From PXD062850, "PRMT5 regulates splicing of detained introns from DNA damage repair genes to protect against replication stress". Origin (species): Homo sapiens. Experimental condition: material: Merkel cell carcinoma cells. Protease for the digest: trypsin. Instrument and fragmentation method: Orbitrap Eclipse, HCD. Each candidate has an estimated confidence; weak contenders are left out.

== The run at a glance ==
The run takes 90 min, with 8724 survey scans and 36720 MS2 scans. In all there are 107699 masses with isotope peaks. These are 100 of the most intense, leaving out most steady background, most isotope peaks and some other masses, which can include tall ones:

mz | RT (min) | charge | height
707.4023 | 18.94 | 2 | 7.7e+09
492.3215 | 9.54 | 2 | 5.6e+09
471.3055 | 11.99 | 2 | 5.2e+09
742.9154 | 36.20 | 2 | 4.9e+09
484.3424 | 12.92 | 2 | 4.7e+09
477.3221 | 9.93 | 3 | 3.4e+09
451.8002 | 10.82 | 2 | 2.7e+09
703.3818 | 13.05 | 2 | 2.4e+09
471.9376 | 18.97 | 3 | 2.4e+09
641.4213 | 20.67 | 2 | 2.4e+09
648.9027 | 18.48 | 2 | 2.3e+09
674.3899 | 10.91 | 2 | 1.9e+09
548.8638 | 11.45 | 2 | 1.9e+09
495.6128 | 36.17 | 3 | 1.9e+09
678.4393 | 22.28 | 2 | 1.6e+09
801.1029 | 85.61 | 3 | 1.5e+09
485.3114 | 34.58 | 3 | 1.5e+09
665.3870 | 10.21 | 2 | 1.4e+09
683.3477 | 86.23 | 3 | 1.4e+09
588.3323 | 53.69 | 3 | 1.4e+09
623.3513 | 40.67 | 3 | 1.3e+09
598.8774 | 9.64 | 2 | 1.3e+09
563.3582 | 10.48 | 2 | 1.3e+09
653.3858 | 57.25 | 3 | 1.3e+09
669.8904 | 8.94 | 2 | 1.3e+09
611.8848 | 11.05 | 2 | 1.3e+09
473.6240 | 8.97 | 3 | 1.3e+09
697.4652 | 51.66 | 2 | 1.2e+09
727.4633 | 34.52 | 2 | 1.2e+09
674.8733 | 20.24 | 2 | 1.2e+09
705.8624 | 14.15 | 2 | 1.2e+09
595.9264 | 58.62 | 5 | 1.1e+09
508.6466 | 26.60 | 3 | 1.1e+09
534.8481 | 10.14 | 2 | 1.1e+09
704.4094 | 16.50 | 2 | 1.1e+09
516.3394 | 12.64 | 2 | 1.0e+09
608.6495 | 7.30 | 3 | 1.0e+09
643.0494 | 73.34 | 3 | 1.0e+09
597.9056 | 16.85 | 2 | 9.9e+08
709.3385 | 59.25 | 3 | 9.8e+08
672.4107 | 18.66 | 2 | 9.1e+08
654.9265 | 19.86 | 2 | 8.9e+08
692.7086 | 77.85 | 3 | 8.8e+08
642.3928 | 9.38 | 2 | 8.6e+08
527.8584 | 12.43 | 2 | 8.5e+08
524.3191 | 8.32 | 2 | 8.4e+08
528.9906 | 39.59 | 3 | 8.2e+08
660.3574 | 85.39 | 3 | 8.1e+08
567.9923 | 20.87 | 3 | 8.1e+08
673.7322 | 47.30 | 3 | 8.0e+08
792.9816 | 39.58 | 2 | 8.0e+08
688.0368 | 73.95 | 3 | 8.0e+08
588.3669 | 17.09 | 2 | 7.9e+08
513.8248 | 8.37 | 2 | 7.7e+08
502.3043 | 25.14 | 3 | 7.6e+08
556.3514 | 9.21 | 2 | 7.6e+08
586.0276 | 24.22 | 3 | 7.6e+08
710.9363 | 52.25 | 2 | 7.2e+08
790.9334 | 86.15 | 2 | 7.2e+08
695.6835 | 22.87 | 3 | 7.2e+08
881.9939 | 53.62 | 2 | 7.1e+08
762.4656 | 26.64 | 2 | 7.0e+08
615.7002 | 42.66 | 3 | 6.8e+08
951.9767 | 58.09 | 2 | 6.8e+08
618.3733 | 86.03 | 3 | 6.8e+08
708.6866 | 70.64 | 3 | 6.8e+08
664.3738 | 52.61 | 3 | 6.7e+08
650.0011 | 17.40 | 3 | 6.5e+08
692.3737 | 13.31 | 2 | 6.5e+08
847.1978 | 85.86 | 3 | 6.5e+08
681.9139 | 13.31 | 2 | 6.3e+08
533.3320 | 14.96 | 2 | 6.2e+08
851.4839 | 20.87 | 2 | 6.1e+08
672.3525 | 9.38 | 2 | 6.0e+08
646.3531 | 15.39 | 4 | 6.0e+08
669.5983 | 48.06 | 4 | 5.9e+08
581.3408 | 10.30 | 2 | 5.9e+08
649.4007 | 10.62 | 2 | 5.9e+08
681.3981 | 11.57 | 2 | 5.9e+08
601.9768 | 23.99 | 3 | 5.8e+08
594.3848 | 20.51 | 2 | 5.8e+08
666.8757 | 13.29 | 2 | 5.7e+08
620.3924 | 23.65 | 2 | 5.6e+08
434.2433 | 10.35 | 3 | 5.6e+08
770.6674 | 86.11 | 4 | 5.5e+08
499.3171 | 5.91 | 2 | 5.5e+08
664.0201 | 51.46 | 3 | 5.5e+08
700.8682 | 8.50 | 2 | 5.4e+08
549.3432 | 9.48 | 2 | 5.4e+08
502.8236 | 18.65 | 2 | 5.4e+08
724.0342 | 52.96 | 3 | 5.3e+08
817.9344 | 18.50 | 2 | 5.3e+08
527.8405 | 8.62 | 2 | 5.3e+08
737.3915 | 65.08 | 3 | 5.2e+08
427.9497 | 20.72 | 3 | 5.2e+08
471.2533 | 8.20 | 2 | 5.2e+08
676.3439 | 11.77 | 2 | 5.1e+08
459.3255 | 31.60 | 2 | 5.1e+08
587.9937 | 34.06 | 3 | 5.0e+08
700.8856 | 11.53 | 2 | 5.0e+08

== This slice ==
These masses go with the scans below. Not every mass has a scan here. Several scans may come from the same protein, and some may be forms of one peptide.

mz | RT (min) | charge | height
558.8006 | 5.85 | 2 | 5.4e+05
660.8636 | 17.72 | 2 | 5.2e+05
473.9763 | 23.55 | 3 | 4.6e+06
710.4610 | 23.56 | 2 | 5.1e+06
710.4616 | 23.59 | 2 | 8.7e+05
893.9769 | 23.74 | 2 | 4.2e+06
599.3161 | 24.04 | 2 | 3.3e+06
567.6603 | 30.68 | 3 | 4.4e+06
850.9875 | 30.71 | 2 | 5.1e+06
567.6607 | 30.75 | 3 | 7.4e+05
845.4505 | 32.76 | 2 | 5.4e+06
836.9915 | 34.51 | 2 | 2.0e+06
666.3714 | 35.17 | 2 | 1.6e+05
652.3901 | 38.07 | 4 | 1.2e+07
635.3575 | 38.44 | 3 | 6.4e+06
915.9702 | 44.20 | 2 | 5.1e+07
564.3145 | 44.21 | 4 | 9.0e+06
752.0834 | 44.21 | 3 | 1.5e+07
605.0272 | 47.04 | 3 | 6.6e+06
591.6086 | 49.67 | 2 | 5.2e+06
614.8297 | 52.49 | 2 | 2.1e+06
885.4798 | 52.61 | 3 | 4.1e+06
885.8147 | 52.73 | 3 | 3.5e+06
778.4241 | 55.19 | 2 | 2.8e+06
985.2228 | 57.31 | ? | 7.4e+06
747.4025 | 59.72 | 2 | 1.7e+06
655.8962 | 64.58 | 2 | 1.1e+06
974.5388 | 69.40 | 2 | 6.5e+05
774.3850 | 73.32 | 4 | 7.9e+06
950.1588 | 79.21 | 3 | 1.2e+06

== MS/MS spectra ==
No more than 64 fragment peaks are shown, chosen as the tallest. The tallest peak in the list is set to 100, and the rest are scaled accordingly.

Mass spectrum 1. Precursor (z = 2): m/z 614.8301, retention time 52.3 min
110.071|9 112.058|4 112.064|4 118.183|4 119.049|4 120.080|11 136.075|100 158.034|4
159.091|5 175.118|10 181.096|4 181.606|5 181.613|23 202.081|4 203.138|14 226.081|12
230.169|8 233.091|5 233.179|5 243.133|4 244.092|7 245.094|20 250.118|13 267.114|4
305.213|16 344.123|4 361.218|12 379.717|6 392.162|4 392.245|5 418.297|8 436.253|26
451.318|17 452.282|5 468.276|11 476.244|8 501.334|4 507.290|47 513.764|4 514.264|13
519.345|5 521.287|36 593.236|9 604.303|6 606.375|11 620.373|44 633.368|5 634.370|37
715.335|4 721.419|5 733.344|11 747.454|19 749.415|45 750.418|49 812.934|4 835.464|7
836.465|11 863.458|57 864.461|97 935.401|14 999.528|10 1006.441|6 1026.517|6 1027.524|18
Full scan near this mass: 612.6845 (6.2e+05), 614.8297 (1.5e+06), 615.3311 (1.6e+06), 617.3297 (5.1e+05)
Shortlist:
1) [+304.2071]-MALENYLA [secure, 98%]
From: Amyloid beta precursor like protein 2 (APLP2, Q06481)
Fragment annotation: 136.075 -> imm. Y, 203.138 -> y2, 305.213 -> whole tag, 436.253 -> b1, 507.290 -> b2, 620.373 -> b3, 721.419 -> a4, 749.415 -> b4, 835.464 -> a5, 863.458 -> b5, 1026.517 -> b6

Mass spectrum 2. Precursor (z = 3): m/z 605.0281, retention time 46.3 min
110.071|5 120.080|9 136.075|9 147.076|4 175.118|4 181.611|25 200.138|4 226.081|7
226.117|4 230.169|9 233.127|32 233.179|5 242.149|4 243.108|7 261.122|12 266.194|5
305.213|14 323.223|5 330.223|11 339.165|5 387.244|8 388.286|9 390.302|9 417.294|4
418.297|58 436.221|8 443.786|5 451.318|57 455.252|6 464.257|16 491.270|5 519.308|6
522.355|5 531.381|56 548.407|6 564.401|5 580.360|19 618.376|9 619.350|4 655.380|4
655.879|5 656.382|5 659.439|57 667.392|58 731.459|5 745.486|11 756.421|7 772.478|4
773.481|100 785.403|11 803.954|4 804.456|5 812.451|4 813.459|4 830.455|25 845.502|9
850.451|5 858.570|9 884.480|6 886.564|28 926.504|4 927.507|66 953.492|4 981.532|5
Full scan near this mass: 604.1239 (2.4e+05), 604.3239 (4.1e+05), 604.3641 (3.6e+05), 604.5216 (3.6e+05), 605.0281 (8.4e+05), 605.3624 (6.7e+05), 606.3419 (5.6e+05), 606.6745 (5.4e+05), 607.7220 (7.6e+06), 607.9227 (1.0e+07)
Shortlist:
1) [+304.2071]-LLQNLPYSEK[+304.2071] [secure, 99%]
From: Structural maintenance of chromosomes protein 5 (SMC5, Q8IY18)
Fragment annotation: 136.075 -> imm. Y, 233.127 -> internal PY-CO, 242.149 -> internal LQ, 243.108 -> internal QN, 261.122 -> internal PY, 305.213 -> whole tag, 390.302 -> a1, 418.297 -> b1, 451.318 -> y1, 455.252 -> y5-H2O++, 464.257 -> y5++, 531.381 -> b2, 580.360 -> y2, 659.439 -> b3, 667.392 -> y3, 745.486 -> a4, 773.481 -> b4, 812.451 -> y4-H2O, 813.459 -> y4-H2O 13C, 830.455 -> y4, 858.570 -> a5, 886.564 -> b5, 927.507 -> y5

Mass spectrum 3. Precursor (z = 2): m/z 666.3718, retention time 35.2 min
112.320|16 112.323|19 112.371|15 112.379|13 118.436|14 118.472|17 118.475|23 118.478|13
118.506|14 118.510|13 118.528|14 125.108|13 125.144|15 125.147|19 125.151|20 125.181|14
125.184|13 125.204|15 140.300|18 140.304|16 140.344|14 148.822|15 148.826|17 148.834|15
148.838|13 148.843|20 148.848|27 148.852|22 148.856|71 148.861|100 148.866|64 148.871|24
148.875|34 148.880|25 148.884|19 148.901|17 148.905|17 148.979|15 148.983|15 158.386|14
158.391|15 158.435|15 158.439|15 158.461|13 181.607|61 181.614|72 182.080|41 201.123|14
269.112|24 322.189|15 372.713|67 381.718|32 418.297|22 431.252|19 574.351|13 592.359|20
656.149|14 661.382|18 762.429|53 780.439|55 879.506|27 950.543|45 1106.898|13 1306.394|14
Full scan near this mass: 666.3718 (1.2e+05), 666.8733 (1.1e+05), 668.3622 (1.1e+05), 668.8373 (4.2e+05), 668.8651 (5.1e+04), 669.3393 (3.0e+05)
Shortlist:
1) [+304.2071]-LSSSTVAISY [secure, 99%]
From: MAP7 domain-containing protein 2 (MAP7D2, Q96T17)
Fragment annotation: 182.080 -> y1, 269.112 -> y2, 418.297 -> b1, 574.351 -> b3-H2O, 592.359 -> b3, 661.382 -> b4-H2O, 762.429 -> b5-H2O, 780.439 -> b5, 879.506 -> b6, 950.543 -> b7

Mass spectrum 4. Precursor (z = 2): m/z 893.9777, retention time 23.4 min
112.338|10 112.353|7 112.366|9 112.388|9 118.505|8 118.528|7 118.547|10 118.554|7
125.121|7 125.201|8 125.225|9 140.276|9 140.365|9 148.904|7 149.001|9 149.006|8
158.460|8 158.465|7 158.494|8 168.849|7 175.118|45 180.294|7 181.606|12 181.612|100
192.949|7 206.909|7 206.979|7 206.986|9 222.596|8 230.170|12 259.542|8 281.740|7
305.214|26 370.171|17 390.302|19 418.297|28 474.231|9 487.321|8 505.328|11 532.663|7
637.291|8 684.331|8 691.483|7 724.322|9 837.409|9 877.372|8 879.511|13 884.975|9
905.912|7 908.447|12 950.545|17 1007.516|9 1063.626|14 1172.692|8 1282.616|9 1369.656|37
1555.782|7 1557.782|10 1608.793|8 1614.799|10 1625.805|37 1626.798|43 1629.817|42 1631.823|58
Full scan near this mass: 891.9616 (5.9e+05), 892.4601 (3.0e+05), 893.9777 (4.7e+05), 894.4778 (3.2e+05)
Against scan 3, the neutral mass is about 455.21 Da heavier. The peaks in common include scan 3's b1, b6 and b7. Moved by the same mass: that scan's y1 to 637.291 (y5 here), y2 to 724.322 (y6 here).
Shortlist:
1) [+304.2071]-LSSSTVAISYSPDR [secure, 99%]
From: MAP7 domain-containing protein 2 (MAP7D2, Q96T17)
Fragment annotation: 175.118 -> y1, 305.214 -> whole tag, 370.171 -> y3-NH3, 390.302 -> a1, 418.297 -> b1, 474.231 -> y4, 487.321 -> b2-H2O, 505.328 -> b2, 637.291 -> y5, 724.322 -> y6, 837.409 -> y7, 879.511 -> b6, 884.975 -> precursor-H2O++, 908.447 -> y8, 950.545 -> b7, 1007.516 -> y9, 1063.626 -> b8, 1282.616 -> y12, 1369.656 -> y13

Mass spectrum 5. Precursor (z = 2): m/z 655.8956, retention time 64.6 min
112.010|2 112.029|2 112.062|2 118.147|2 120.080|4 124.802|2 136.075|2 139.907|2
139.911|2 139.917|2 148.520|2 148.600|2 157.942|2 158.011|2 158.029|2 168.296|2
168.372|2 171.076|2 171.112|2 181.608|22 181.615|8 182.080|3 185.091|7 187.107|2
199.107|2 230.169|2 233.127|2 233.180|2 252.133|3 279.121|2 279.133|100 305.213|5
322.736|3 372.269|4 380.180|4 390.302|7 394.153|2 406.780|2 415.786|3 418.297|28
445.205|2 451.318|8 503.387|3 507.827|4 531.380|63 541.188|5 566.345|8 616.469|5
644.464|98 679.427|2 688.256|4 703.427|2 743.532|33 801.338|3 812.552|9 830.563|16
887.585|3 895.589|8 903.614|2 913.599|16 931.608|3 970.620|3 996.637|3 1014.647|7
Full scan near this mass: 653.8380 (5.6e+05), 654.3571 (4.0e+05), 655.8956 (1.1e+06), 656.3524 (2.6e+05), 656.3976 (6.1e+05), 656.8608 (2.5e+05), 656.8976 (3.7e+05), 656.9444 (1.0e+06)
Shortlist:
1) [+304.2071]-LLIVSTTPY [secure, 99%]
From: RuvB-like 2 (RUVBL2, Q9Y230)
Fragment annotation: 136.075 -> imm. Y, 171.112 -> internal TP-CO, 182.080 -> y1, 187.107 -> internal VS, 199.107 -> internal TP, 279.133 -> y2, 305.213 -> whole tag, 380.180 -> y3, 390.302 -> a1, 418.297 -> b1, 503.387 -> a2, 531.380 -> b2, 616.469 -> a3, 644.464 -> b3, 743.532 -> b4, 812.552 -> b5-H2O, 830.563 -> b5, 903.614 -> a6, 913.599 -> b6-H2O, 931.608 -> b6, 1014.647 -> b7-H2O

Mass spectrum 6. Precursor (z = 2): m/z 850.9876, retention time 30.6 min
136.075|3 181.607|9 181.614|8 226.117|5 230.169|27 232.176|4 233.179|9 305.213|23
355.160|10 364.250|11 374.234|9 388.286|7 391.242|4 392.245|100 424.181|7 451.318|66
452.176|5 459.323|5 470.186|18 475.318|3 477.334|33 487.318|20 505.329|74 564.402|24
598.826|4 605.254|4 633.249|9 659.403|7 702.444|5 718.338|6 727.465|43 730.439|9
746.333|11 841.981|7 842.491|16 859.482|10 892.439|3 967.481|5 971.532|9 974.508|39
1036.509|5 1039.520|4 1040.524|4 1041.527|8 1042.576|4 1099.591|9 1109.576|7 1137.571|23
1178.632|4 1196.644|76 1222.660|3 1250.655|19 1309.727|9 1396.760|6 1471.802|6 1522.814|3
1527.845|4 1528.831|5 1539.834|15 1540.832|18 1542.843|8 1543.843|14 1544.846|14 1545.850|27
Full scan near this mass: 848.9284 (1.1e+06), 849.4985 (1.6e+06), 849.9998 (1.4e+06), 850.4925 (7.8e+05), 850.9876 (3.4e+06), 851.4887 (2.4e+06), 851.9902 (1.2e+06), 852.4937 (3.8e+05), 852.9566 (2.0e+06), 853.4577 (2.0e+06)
Shortlist:
1) [+304.2071]-SLPGAEDYIK[+304.2071] [secure, 99%]
From: Cartilage-associated protein (CRTAP, O75718)
Fragment annotation: 136.075 -> imm. Y, 226.117 -> internal PGA, 305.213 -> whole tag, 355.160 -> internal PGAE, 364.250 -> a1, 392.245 -> b1, 451.318 -> y1, 470.186 -> internal PGAED, 477.334 -> a2, 487.318 -> b2-H2O, 505.329 -> b2, 564.402 -> y2, 598.826 -> y8++, 633.249 -> internal PGAEDY, 659.403 -> b4, 702.444 -> a5, 727.465 -> y3, 730.439 -> b5, 841.981 -> precursor-H2O++, 842.491 -> y4, 859.482 -> b6, 971.532 -> y5, 974.508 -> b7, 1042.576 -> y6, 1099.591 -> y7, 1109.576 -> a8, 1137.571 -> b8, 1178.632 -> y8-H2O, 1196.644 -> y8, 1222.660 -> a9, 1250.655 -> b9, 1309.727 -> y9

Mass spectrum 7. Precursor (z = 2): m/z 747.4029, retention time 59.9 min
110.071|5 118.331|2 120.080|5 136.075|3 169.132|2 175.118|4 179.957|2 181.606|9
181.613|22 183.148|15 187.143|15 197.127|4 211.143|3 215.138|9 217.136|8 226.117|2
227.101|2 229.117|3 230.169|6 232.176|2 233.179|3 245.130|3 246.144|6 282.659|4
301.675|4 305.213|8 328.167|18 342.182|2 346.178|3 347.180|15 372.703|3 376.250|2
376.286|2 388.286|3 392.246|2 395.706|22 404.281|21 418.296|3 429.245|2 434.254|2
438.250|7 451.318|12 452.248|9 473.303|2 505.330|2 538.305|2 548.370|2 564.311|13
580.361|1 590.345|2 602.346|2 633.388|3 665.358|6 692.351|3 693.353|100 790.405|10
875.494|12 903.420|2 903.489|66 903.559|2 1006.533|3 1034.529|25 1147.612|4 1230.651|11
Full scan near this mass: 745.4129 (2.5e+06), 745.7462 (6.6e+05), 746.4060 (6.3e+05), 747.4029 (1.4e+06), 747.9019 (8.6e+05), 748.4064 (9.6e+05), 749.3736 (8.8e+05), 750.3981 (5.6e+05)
Shortlist:
1) [+304.2071]-VC[+57.0215]EPIMLTIN [secure, 99%]
From: Structural maintenance of chromosomes protein 5 (SMC5, Q8IY18)
Fragment annotation: 183.148 -> internal PI-CO, 187.143 -> internal LT-CO, 197.127 -> internal LT-H2O, 211.143 -> internal PI, 215.138 -> internal LT, 217.136 -> internal IM-CO, 227.101 -> internal EP, 229.117 -> y2-NH3, 245.130 -> internal IM, 246.144 -> y2, 305.213 -> whole tag, 328.167 -> internal MLT-H2O, 342.182 -> internal PIM, 346.178 -> internal MLT, 376.286 -> a1, 404.281 -> b1, 564.311 -> b2, 665.358 -> a3, 693.353 -> b3, 790.405 -> b4, 875.494 -> a5, 903.489 -> b5, 1006.533 -> a6, 1034.529 -> b6, 1147.612 -> b7, 1230.651 -> b8-H2O

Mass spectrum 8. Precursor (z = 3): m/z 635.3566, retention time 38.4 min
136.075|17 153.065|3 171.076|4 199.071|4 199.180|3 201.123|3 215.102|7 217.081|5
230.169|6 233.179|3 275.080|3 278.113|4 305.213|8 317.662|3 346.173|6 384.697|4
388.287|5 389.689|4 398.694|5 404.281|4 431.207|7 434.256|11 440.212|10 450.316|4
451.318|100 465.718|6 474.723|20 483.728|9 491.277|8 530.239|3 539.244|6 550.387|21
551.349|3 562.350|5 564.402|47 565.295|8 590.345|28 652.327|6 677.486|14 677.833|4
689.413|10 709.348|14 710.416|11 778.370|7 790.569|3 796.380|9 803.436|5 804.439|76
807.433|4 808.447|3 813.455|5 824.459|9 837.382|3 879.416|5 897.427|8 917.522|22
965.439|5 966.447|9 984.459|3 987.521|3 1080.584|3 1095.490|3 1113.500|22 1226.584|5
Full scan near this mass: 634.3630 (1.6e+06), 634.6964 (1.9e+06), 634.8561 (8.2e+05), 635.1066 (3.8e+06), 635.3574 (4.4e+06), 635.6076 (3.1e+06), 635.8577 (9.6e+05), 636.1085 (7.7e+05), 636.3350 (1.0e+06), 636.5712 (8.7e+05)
Shortlist:
1) [+304.2071]-EGVVDIYNC[+57.0215]VK[+304.2071] [probable, 90%]
From: Receptor-type tyrosine-protein phosphatase kappa (PTPRK, Q15262) (or a close relative)
Fragment annotation: 136.075 -> imm. Y, 215.102 -> internal VD, 275.080 -> internal NC[+57.0215], 278.113 -> internal YN, 305.213 -> whole tag, 434.256 -> b1, 451.318 -> y1, 491.277 -> b2, 550.387 -> y2, 562.350 -> a3, 590.345 -> b3, 689.413 -> b4, 710.416 -> y3, 804.439 -> b5, 807.433 -> y4-NH3, 824.459 -> y4, 917.522 -> b6, 987.521 -> y5, 1080.584 -> b7
Looks chimeric with: [+304.2071]-EMSGSTSELLIK[+304.2071]/3 at m/z 635.03, with 564.402 -> y2, 565.295 -> b2, 652.327 -> b3, 677.486 -> y3, 709.348 -> b4, 790.569 -> y4, 796.380 -> b5, 897.427 -> b6, 984.459 -> b7, 1113.500 -> b8, 1226.584 -> b9

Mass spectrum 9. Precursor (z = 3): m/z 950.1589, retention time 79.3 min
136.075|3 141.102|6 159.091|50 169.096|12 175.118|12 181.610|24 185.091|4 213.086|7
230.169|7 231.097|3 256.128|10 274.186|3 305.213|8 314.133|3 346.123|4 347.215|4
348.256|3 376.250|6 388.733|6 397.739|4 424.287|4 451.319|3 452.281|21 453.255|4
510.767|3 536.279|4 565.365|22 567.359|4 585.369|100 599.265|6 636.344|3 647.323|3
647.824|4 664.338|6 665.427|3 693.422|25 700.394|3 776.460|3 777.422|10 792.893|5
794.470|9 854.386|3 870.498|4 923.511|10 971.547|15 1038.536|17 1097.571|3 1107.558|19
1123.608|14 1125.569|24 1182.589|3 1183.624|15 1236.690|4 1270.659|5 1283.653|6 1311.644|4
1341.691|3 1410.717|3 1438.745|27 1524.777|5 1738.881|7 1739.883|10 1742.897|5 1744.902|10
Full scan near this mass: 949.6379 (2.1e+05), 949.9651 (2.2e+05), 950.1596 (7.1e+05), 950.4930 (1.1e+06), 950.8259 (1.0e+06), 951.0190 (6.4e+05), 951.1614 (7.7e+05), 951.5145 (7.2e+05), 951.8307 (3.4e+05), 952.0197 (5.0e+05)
Shortlist:
1) [+304.2071]-FLQTEDSWVPASPDTGLDPLTVR [secure, 99%]
From: Ribonuclease P protein subunit p25-like protein (RPP25L, Q8N5L8)
Fragment annotation: 141.102 -> internal PA-CO, 159.091 -> imm. W, 169.096 -> internal PA, 175.118 -> y1, 185.091 -> internal SP, 213.086 -> internal PD, 231.097 -> internal TE, 256.128 -> internal PAS, 274.186 -> y2, 305.213 -> whole tag, 314.133 -> internal PDT, 346.123 -> internal TED, 424.287 -> a1, 452.281 -> b1, 565.365 -> b2, 567.359 -> y5-H2O, 585.369 -> y5, 599.265 -> internal PDTGLD, 665.427 -> a3, 693.422 -> b3, 700.394 -> y6, 776.460 -> b4-H2O, 794.470 -> b4, 870.498 -> y8, 923.511 -> b5, 971.547 -> y9, 1038.536 -> b6, 1097.571 -> a7, 1107.558 -> b7-H2O, 1125.569 -> b7, 1183.624 -> y11, 1270.659 -> y12, 1283.653 -> a8, 1311.644 -> b8, 1341.691 -> y13, 1410.717 -> b9, 1438.745 -> y14

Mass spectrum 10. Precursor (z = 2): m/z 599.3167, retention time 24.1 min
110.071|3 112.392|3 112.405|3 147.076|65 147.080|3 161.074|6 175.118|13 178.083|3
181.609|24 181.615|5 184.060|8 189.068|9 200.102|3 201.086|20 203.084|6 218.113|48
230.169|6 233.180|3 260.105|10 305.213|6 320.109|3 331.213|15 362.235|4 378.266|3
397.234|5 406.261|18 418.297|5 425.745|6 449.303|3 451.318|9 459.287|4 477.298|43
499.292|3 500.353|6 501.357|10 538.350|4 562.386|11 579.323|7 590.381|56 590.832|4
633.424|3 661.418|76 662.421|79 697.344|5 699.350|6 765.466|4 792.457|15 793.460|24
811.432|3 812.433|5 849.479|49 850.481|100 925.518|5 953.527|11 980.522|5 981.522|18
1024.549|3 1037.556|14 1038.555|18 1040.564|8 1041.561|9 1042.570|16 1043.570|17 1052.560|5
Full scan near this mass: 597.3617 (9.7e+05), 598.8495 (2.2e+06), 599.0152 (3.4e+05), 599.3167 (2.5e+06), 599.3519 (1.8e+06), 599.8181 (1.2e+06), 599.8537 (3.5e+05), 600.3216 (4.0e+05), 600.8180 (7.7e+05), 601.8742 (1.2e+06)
Shortlist:
1) [+304.2071]-TAIAMGMAQ [secure, 99%]
From: RuvB-like 2 (RUVBL2, Q9Y230)
Fragment annotation: 147.076 -> y1, 161.074 -> internal MG-CO, 189.068 -> internal MG, 200.102 -> y2-H2O, 201.086 -> y2-NH3, 203.084 -> internal AM, 218.113 -> y2, 260.105 -> internal AMG, 305.213 -> whole tag, 320.109 -> internal MGM, 378.266 -> a1, 406.261 -> b1, 449.303 -> a2, 459.287 -> b2-H2O, 477.298 -> b2, 562.386 -> a3, 590.381 -> b3, 633.424 -> a4, 661.418 -> b4, 792.457 -> b5, 849.479 -> b6, 980.522 -> b7

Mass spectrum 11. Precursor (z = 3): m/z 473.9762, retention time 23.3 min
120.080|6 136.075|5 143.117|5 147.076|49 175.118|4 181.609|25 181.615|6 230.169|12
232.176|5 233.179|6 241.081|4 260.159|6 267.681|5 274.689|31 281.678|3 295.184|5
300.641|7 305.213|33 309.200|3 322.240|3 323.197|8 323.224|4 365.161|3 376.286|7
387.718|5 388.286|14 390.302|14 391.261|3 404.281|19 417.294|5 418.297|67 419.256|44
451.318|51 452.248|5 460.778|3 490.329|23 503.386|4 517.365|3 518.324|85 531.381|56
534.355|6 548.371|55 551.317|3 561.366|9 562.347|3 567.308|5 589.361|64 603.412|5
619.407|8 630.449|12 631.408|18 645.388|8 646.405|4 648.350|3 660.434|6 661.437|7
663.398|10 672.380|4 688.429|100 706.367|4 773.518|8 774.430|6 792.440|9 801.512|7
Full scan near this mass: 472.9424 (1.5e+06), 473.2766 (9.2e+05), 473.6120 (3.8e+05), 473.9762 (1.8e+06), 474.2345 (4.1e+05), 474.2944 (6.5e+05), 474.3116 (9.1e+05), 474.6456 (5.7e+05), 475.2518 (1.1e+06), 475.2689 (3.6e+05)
Shortlist:
1) [+304.2071]-VNAVIAPK[+304.2071] [secure, 99%]
From: Structural maintenance of chromosomes protein 5 (SMC5, Q8IY18)
Fragment annotation: 274.689 -> y2++, 305.213 -> whole tag, 376.286 -> a1, 404.281 -> b1, 451.318 -> y1, 490.329 -> a2, 518.324 -> b2, 548.371 -> y2, 561.366 -> a3, 589.361 -> b3, 619.407 -> y3, 660.434 -> a4, 688.429 -> b4, 773.518 -> a5, 801.512 -> b5

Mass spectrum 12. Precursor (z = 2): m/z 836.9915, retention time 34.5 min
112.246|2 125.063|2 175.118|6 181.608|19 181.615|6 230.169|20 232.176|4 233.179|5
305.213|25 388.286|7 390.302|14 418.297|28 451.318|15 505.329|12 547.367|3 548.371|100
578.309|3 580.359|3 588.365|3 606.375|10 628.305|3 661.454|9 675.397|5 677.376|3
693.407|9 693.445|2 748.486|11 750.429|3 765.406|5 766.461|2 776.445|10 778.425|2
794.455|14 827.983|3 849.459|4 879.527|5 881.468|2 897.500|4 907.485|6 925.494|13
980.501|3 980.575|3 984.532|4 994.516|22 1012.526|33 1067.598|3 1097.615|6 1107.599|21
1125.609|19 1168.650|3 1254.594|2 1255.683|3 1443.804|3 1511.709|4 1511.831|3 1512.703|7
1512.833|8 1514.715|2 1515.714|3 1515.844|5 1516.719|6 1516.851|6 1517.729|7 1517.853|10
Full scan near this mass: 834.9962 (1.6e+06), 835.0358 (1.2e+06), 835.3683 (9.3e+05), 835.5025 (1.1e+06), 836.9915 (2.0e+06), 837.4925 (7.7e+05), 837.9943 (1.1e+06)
Shortlist:
1) [+304.2071]-LSTSTMSLPK[+304.2071] [secure, 99%]
From: MAP7 domain-containing protein 2 (MAP7D2, Q96T17)
Fragment annotation: 305.213 -> whole tag, 390.302 -> a1, 418.297 -> b1, 451.318 -> y1, 505.329 -> b2, 548.371 -> y2, 588.365 -> b3-H2O, 606.375 -> b3, 661.454 -> y3, 675.397 -> b4-H2O, 693.407 -> b4, 748.486 -> y4, 766.461 -> a5, 776.445 -> b5-H2O, 794.455 -> b5, 827.983 -> precursor-H2O++, 879.527 -> y5, 897.500 -> a6, 907.485 -> b6-H2O, 925.494 -> b6, 980.575 -> y6, 984.532 -> a7, 994.516 -> b7-H2O, 1012.526 -> b7, 1067.598 -> y7, 1097.615 -> a8, 1107.599 -> b8-H2O, 1125.609 -> b8, 1168.650 -> y8, 1255.683 -> y9

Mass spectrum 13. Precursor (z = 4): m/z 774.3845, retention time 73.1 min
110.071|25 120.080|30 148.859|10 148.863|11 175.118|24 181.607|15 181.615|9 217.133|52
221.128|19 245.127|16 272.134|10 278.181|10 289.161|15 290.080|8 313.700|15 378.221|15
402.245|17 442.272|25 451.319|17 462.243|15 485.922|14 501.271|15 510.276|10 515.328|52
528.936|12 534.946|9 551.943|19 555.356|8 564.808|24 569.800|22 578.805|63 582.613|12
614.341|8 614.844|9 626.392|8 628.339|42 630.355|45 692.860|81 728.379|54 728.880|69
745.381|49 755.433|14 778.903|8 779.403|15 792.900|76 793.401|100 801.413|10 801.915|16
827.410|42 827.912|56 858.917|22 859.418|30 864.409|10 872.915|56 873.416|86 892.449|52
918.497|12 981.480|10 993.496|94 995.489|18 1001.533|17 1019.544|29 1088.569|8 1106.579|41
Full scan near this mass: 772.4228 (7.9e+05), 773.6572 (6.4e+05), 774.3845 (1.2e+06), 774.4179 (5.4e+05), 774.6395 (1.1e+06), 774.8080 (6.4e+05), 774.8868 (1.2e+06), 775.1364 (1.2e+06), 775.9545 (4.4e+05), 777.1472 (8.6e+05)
Shortlist:
1) [+304.2071]-HLAEYTHVEAEC[+57.0215]PFLTFDDLLNR [secure, 99%]
From: Asparagine--tRNA ligase, cytoplasmic (NARS1, O43776)
Fragment annotation: 110.071 -> imm. H, 120.080 -> imm. F, 175.118 -> y1, 217.133 -> internal PF-CO, 245.127 -> internal PF, 272.134 -> y2-NH3, 278.181 -> b2++, 289.161 -> y2, 290.080 -> internal EC[+57.0215], 313.700 -> b3++, 378.221 -> b4++, 402.245 -> y3, 442.272 -> b1, 462.243 -> b9+++, 485.922 -> b10+++, 501.271 -> b6-H2O++, 510.276 -> b6++, 515.328 -> y4, 528.936 -> b11+++, 555.356 -> b2, 569.800 -> b7-H2O++, 578.805 -> b7++, 626.392 -> b3, 628.339 -> b8++, 630.355 -> y5, 692.860 -> b9++, 728.379 -> b10++, 728.880 -> b10++ 13C, 745.381 -> y6, 755.433 -> b4, 792.900 -> b11++, 793.401 -> b11++ 13C, 872.915 -> b12++, 873.416 -> b12++ 13C, 892.449 -> y7, 918.497 -> b5, 993.496 -> y8, 1001.533 -> b6-H2O, 1019.544 -> b6, 1088.569 -> y9-H2O, 1106.579 -> y9

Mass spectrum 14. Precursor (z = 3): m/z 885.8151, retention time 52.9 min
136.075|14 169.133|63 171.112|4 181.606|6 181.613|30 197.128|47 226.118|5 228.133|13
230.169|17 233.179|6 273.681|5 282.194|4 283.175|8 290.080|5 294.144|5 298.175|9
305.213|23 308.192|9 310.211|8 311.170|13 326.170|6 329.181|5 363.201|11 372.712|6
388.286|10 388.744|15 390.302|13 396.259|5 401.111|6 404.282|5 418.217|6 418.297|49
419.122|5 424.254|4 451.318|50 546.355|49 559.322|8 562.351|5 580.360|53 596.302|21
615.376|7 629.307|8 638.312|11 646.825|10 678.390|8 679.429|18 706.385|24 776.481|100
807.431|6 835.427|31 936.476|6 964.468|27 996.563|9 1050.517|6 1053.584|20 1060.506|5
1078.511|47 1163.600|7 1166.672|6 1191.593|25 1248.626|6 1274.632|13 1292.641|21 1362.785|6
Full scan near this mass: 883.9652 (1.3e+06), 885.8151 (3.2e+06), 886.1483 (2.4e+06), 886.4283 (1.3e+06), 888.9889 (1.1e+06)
Shortlist:
1) [+304.2071]-IQC[+57.0215]EENLTPVIGGYPVEK[+304.2071] at M+1 [secure, 99%]
From: Cartilage-associated protein (CRTAP, O75718)
Fragment annotation: 136.075 -> imm. Y, 169.133 -> internal PV-CO, 171.112 -> internal IG, 197.128 -> internal PV, 228.133 -> internal NL, 290.080 -> internal C[+57.0215]E, 298.175 -> internal TPV, 305.213 -> whole tag, 310.211 -> internal PVI, 311.170 -> internal NLT-H2O, 326.170 -> internal PVE, 329.181 -> internal NLT, 388.744 -> y4++, 390.302 -> a1, 401.111 -> internal C[+57.0215]EE-H2O, 418.297 -> b1, 419.122 -> internal C[+57.0215]EE, 424.254 -> internal PVIGG, 451.318 -> y1, 546.355 -> b2, 562.351 -> y2-H2O, 580.360 -> y2, 678.390 -> a3, 679.429 -> y3, 706.385 -> b3, 776.481 -> y4, 807.431 -> a4, 835.427 -> b4, 936.476 -> a5, 964.468 -> b5, 996.563 -> y6, 1050.517 -> a6, 1053.584 -> y7, 1060.506 -> b6-H2O, 1078.511 -> b6, 1163.600 -> a7, 1166.672 -> y8, 1191.593 -> b7, 1274.632 -> b8-H2O, 1292.641 -> b8, 1362.785 -> y10

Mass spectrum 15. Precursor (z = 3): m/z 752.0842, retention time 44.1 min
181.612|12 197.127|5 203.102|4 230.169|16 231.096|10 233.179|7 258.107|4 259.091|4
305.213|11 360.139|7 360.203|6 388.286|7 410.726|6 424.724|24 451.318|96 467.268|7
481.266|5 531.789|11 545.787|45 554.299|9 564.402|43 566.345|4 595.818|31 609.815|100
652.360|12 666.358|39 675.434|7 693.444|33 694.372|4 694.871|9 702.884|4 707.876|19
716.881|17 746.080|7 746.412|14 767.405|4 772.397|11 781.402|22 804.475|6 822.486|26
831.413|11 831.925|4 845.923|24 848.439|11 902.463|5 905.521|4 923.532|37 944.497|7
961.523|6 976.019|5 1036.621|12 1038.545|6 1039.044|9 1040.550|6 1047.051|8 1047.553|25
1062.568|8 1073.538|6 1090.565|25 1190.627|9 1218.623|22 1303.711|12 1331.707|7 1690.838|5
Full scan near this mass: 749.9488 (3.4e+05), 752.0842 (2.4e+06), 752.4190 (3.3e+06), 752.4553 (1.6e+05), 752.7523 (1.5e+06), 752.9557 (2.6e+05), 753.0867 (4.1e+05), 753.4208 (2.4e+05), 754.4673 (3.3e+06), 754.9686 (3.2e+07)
Shortlist:
1) [+304.2071]-REEEIEQLTEELK[+304.2071] [secure, 99%]
From: Structural maintenance of chromosomes protein 5 (SMC5, Q8IY18)
Fragment annotation: 203.102 -> internal TE-CO, 231.096 -> internal TE, 258.107 -> internal EQ, 259.091 -> internal EE, 305.213 -> whole tag, 360.139 -> internal TEE, 360.203 -> b3++, 424.724 -> b4++, 451.318 -> y1, 481.266 -> b5++, 545.787 -> b6++, 564.402 -> y2, 609.815 -> b7++, 666.358 -> b8++, 675.434 -> y3-H2O, 693.444 -> y3, 707.876 -> b9-H2O++, 716.881 -> b9++, 746.080 -> precursor-H2O+++, 746.412 -> precursor-NH3+++, 772.397 -> b10-H2O++, 781.402 -> b10++, 804.475 -> y4-H2O, 822.486 -> y4, 831.413 -> b4-NH3, 845.923 -> b11++, 848.439 -> b4, 902.463 -> b12++, 905.521 -> y5-H2O, 923.532 -> y5, 944.497 -> b5-NH3, 961.523 -> b5, 1036.621 -> y6, 1062.568 -> a6, 1073.538 -> b6-NH3, 1090.565 -> b6, 1190.627 -> a7, 1218.623 -> b7, 1303.711 -> a8, 1331.707 -> b8, 1690.838 -> b11

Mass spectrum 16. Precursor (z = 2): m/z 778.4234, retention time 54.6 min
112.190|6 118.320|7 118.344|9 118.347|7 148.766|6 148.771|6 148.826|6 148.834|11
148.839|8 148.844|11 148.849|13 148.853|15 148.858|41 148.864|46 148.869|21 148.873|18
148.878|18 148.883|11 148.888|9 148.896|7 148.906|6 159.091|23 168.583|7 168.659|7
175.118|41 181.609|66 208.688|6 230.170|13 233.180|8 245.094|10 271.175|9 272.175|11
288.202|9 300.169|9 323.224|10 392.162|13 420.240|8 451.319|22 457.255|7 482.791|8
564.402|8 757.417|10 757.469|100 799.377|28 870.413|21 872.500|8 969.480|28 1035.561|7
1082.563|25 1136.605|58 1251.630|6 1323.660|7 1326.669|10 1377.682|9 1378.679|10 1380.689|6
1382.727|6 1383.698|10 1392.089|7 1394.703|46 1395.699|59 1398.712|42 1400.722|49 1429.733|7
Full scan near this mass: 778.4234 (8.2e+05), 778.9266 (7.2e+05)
Shortlist:
1) [+304.2071]-DTYDAVLWLR [secure, 99%]
From: Structural maintenance of chromosomes protein 5 (SMC5, Q8IY18)
Fragment annotation: 159.091 -> imm. W, 175.118 -> y1, 271.175 -> y2-NH3, 288.202 -> y2, 420.240 -> b1, 457.255 -> y3-NH3, 757.469 -> y6, 799.377 -> b4, 870.413 -> b5, 872.500 -> y7, 969.480 -> b6, 1035.561 -> y8, 1082.563 -> b7, 1136.605 -> y9

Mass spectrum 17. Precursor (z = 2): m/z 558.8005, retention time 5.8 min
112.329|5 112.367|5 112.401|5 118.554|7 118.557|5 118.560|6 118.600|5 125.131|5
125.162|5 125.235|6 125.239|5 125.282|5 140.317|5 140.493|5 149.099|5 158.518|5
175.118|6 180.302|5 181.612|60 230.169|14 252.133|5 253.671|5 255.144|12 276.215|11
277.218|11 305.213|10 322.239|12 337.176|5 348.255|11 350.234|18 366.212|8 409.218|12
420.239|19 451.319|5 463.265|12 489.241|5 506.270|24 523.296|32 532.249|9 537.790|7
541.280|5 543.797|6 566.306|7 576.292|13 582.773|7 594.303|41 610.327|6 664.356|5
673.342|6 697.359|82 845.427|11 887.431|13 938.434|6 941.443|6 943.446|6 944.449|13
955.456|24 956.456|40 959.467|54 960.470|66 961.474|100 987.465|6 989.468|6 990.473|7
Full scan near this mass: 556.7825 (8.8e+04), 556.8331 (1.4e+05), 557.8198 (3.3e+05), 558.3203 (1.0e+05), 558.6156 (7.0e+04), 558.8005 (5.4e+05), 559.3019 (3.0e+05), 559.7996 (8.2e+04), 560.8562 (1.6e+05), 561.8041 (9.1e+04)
Shortlist:
1) [+304.2071]-DSSPPGPR [favoured, 80%]
Fragment annotation: 175.118 -> y1, 252.133 -> internal PPG, 255.144 -> y2-NH3, 305.213 -> whole tag, 409.218 -> y4-NH3, 420.239 -> b1, 506.270 -> y5-NH3, 523.296 -> y5, 566.306 -> a3, 576.292 -> b3-H2O, 594.303 -> b3, 610.327 -> y6, 673.342 -> b4-H2O, 697.359 -> y7, 845.427 -> b6

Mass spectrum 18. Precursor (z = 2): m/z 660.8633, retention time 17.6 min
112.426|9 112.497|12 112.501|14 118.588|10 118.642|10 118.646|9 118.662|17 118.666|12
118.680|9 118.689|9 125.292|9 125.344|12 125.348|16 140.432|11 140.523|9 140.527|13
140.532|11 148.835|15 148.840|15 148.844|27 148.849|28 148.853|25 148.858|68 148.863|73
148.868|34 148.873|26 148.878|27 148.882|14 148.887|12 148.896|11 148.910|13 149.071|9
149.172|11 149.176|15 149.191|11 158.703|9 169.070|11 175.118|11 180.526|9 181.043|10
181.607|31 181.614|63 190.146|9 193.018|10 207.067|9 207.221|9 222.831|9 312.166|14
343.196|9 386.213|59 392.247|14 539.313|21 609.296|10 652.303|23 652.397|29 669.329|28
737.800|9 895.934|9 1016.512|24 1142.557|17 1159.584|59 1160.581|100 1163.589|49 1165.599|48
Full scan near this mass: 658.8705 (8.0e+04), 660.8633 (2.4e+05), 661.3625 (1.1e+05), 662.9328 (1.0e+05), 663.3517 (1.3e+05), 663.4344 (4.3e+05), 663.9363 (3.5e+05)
Shortlist:
1) [+304.2071]-SFLPGEGPGR [favoured, 65%]
From: SH3 and PX domain-containing protein 2B (SH3PXD2B, A1X283), if the peptide is right
Fragment annotation: 175.118 -> y1, 312.166 -> y3-NH3, 386.213 -> y4, 392.247 -> b1, 539.313 -> b2, 652.303 -> y7-NH3, 652.397 -> b3, 669.329 -> y7

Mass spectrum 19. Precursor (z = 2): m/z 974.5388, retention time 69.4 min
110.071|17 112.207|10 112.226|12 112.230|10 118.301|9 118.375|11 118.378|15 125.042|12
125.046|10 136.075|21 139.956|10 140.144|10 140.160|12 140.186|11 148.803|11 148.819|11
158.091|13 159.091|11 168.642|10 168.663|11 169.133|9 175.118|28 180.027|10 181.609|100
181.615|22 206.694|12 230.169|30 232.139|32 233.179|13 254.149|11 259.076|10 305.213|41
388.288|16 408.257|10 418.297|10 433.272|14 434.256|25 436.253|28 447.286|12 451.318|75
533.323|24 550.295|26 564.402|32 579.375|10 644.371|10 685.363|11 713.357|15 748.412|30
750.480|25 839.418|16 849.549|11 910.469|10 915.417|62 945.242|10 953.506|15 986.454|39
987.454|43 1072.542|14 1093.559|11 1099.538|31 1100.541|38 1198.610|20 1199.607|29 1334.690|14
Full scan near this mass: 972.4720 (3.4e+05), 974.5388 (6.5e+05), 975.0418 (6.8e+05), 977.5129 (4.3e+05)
Shortlist:
1) [+304.2071]-MNYSDAIVWLK[+304.2071] [probable, 90%]
From: Asparagine--tRNA ligase, cytoplasmic (NARS1, O43776)
Fragment annotation: 136.075 -> imm. Y, 159.091 -> imm. W, 305.213 -> whole tag, 408.257 -> a1, 436.253 -> b1, 451.318 -> y1, 550.295 -> b2, 564.402 -> y2, 685.363 -> a3, 713.357 -> b3, 748.412 -> y10-NH3++, 750.480 -> y3, 849.549 -> y4, 915.417 -> b5, 986.454 -> b6, 987.454 -> b6 13C, 1099.538 -> b7, 1100.541 -> b7 13C, 1198.610 -> b8, 1199.607 -> b8 13C

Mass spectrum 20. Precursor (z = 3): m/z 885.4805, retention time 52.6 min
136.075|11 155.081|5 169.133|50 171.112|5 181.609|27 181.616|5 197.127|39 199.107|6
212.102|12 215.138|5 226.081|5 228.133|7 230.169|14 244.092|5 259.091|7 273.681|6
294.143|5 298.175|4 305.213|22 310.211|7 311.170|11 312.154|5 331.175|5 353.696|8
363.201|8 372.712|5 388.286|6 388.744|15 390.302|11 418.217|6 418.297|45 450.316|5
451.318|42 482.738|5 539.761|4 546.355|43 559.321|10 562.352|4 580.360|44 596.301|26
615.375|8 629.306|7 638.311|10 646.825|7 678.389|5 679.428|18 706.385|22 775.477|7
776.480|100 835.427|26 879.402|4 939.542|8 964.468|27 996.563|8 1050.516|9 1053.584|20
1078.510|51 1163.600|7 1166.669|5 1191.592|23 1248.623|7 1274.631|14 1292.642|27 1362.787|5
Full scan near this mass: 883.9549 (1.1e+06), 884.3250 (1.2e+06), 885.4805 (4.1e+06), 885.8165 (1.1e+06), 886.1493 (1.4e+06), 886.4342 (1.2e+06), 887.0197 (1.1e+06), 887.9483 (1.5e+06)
Shortlist:
1) [+304.2071]-IQC[+57.0215]EENLTPVIGGYPVEK[+304.2071] [secure, 99%]
From: Cartilage-associated protein (CRTAP, O75718)
Fragment annotation: 136.075 -> imm. Y, 169.133 -> internal PV-CO, 171.112 -> internal IG, 197.127 -> internal PV, 199.107 -> internal TP, 215.138 -> internal LT, 226.081 -> internal EN-H2O, 228.133 -> internal NL, 244.092 -> internal EN, 259.091 -> internal EE, 298.175 -> internal TPV, 305.213 -> whole tag, 310.211 -> internal PVI, 388.744 -> y4++, 390.302 -> a1, 418.297 -> b1, 451.318 -> y1, 546.355 -> b2, 562.352 -> y2-H2O, 580.360 -> y2, 678.389 -> a3, 679.428 -> y3, 706.385 -> b3, 776.480 -> y4, 835.427 -> b4, 939.542 -> y5, 964.468 -> b5, 996.563 -> y6, 1050.516 -> a6, 1053.584 -> y7, 1078.510 -> b6, 1163.600 -> a7, 1166.669 -> y8, 1191.592 -> b7, 1274.631 -> b8-H2O, 1292.642 -> b8, 1362.787 -> y10

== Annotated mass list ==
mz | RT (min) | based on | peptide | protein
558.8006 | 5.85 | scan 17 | [+304.2071]-DSSPPGPR (uncertain) | -
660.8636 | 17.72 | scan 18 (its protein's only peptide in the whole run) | [+304.2071]-SFLPGEGPGR (uncertain) | SH3PXD2B, if the peptide is right (rests on one peptide)
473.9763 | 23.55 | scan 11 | [+304.2071]-VNAVIAPK[+304.2071] | SMC5
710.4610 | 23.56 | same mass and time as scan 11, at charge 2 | [+304.2071]-VNAVIAPK[+304.2071] | SMC5
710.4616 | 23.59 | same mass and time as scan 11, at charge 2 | [+304.2071]-VNAVIAPK[+304.2071] | SMC5
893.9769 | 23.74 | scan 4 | [+304.2071]-LSSSTVAISYSPDR | MAP7D2
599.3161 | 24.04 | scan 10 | [+304.2071]-TAIAMGMAQ | RUVBL2
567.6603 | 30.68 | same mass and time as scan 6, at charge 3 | [+304.2071]-SLPGAEDYIK[+304.2071] | CRTAP
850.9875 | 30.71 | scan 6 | [+304.2071]-SLPGAEDYIK[+304.2071] | CRTAP
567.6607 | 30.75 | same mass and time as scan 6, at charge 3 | [+304.2071]-SLPGAEDYIK[+304.2071] | CRTAP
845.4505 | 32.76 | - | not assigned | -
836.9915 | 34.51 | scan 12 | [+304.2071]-LSTSTMSLPK[+304.2071] | MAP7D2
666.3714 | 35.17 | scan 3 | [+304.2071]-LSSSTVAISY | MAP7D2
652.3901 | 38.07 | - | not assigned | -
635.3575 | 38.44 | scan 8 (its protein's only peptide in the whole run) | [+304.2071]-EGVVDIYNC[+57.0215]VK[+304.2071] | PTPRK (or a close relative) (rests on one peptide)
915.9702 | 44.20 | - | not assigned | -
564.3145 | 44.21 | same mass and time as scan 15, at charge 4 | [+304.2071]-REEEIEQLTEELK[+304.2071] | SMC5
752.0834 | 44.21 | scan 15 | [+304.2071]-REEEIEQLTEELK[+304.2071] | SMC5
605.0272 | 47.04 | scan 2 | [+304.2071]-LLQNLPYSEK[+304.2071] | SMC5
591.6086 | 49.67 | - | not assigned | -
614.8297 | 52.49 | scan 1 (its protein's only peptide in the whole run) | [+304.2071]-MALENYLA | APLP2 (rests on one peptide)
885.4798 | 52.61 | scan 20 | [+304.2071]-IQC[+57.0215]EENLTPVIGGYPVEK[+304.2071] | CRTAP
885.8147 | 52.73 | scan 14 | [+304.2071]-IQC[+57.0215]EENLTPVIGGYPVEK[+304.2071] at M+1 | CRTAP
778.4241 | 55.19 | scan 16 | [+304.2071]-DTYDAVLWLR | SMC5
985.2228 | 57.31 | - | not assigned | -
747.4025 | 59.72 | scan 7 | [+304.2071]-VC[+57.0215]EPIMLTIN | SMC5
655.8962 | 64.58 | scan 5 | [+304.2071]-LLIVSTTPY | RUVBL2
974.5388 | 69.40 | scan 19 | [+304.2071]-MNYSDAIVWLK[+304.2071] | NARS1
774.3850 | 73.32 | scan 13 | [+304.2071]-HLAEYTHVEAEC[+57.0215]PFLTFDDLLNR | NARS1
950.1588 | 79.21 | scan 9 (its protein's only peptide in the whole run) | [+304.2071]-FLQTEDSWVPASPDTGLDPLTVR | RPP25L (rests on one peptide)

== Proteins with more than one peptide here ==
- Scans 2, 7, 11, 15 and 16: 5 peptides of Structural maintenance of chromosomes protein 5 (SMC5, Q8IY18). These scans cover residues 462-471, 481-490, 535-542, 896-908 and 1056-1065 of its 1101 residues.
- Scans 3, 4 and 12: 3 peptides of MAP7 domain-containing protein 2 (MAP7D2, Q96T17). These scans cover residues 166-175 and 185-198 of its 732 residues.
- Scans 5 and 10: 2 peptides of RuvB-like 2 (RUVBL2, Q9Y230). These scans cover residues 84-92 and 354-362 of its 463 residues.
- Scans 6, 14 and 20: 2 peptides of Cartilage-associated protein (CRTAP, O75718). These scans cover residues 190-199 and 275-292 of its 401 residues.
- Scans 13 and 19: 2 peptides of Asparagine--tRNA ligase, cytoplasmic (NARS1, O43776). These scans cover residues 331-353 and 391-401 of its 548 residues.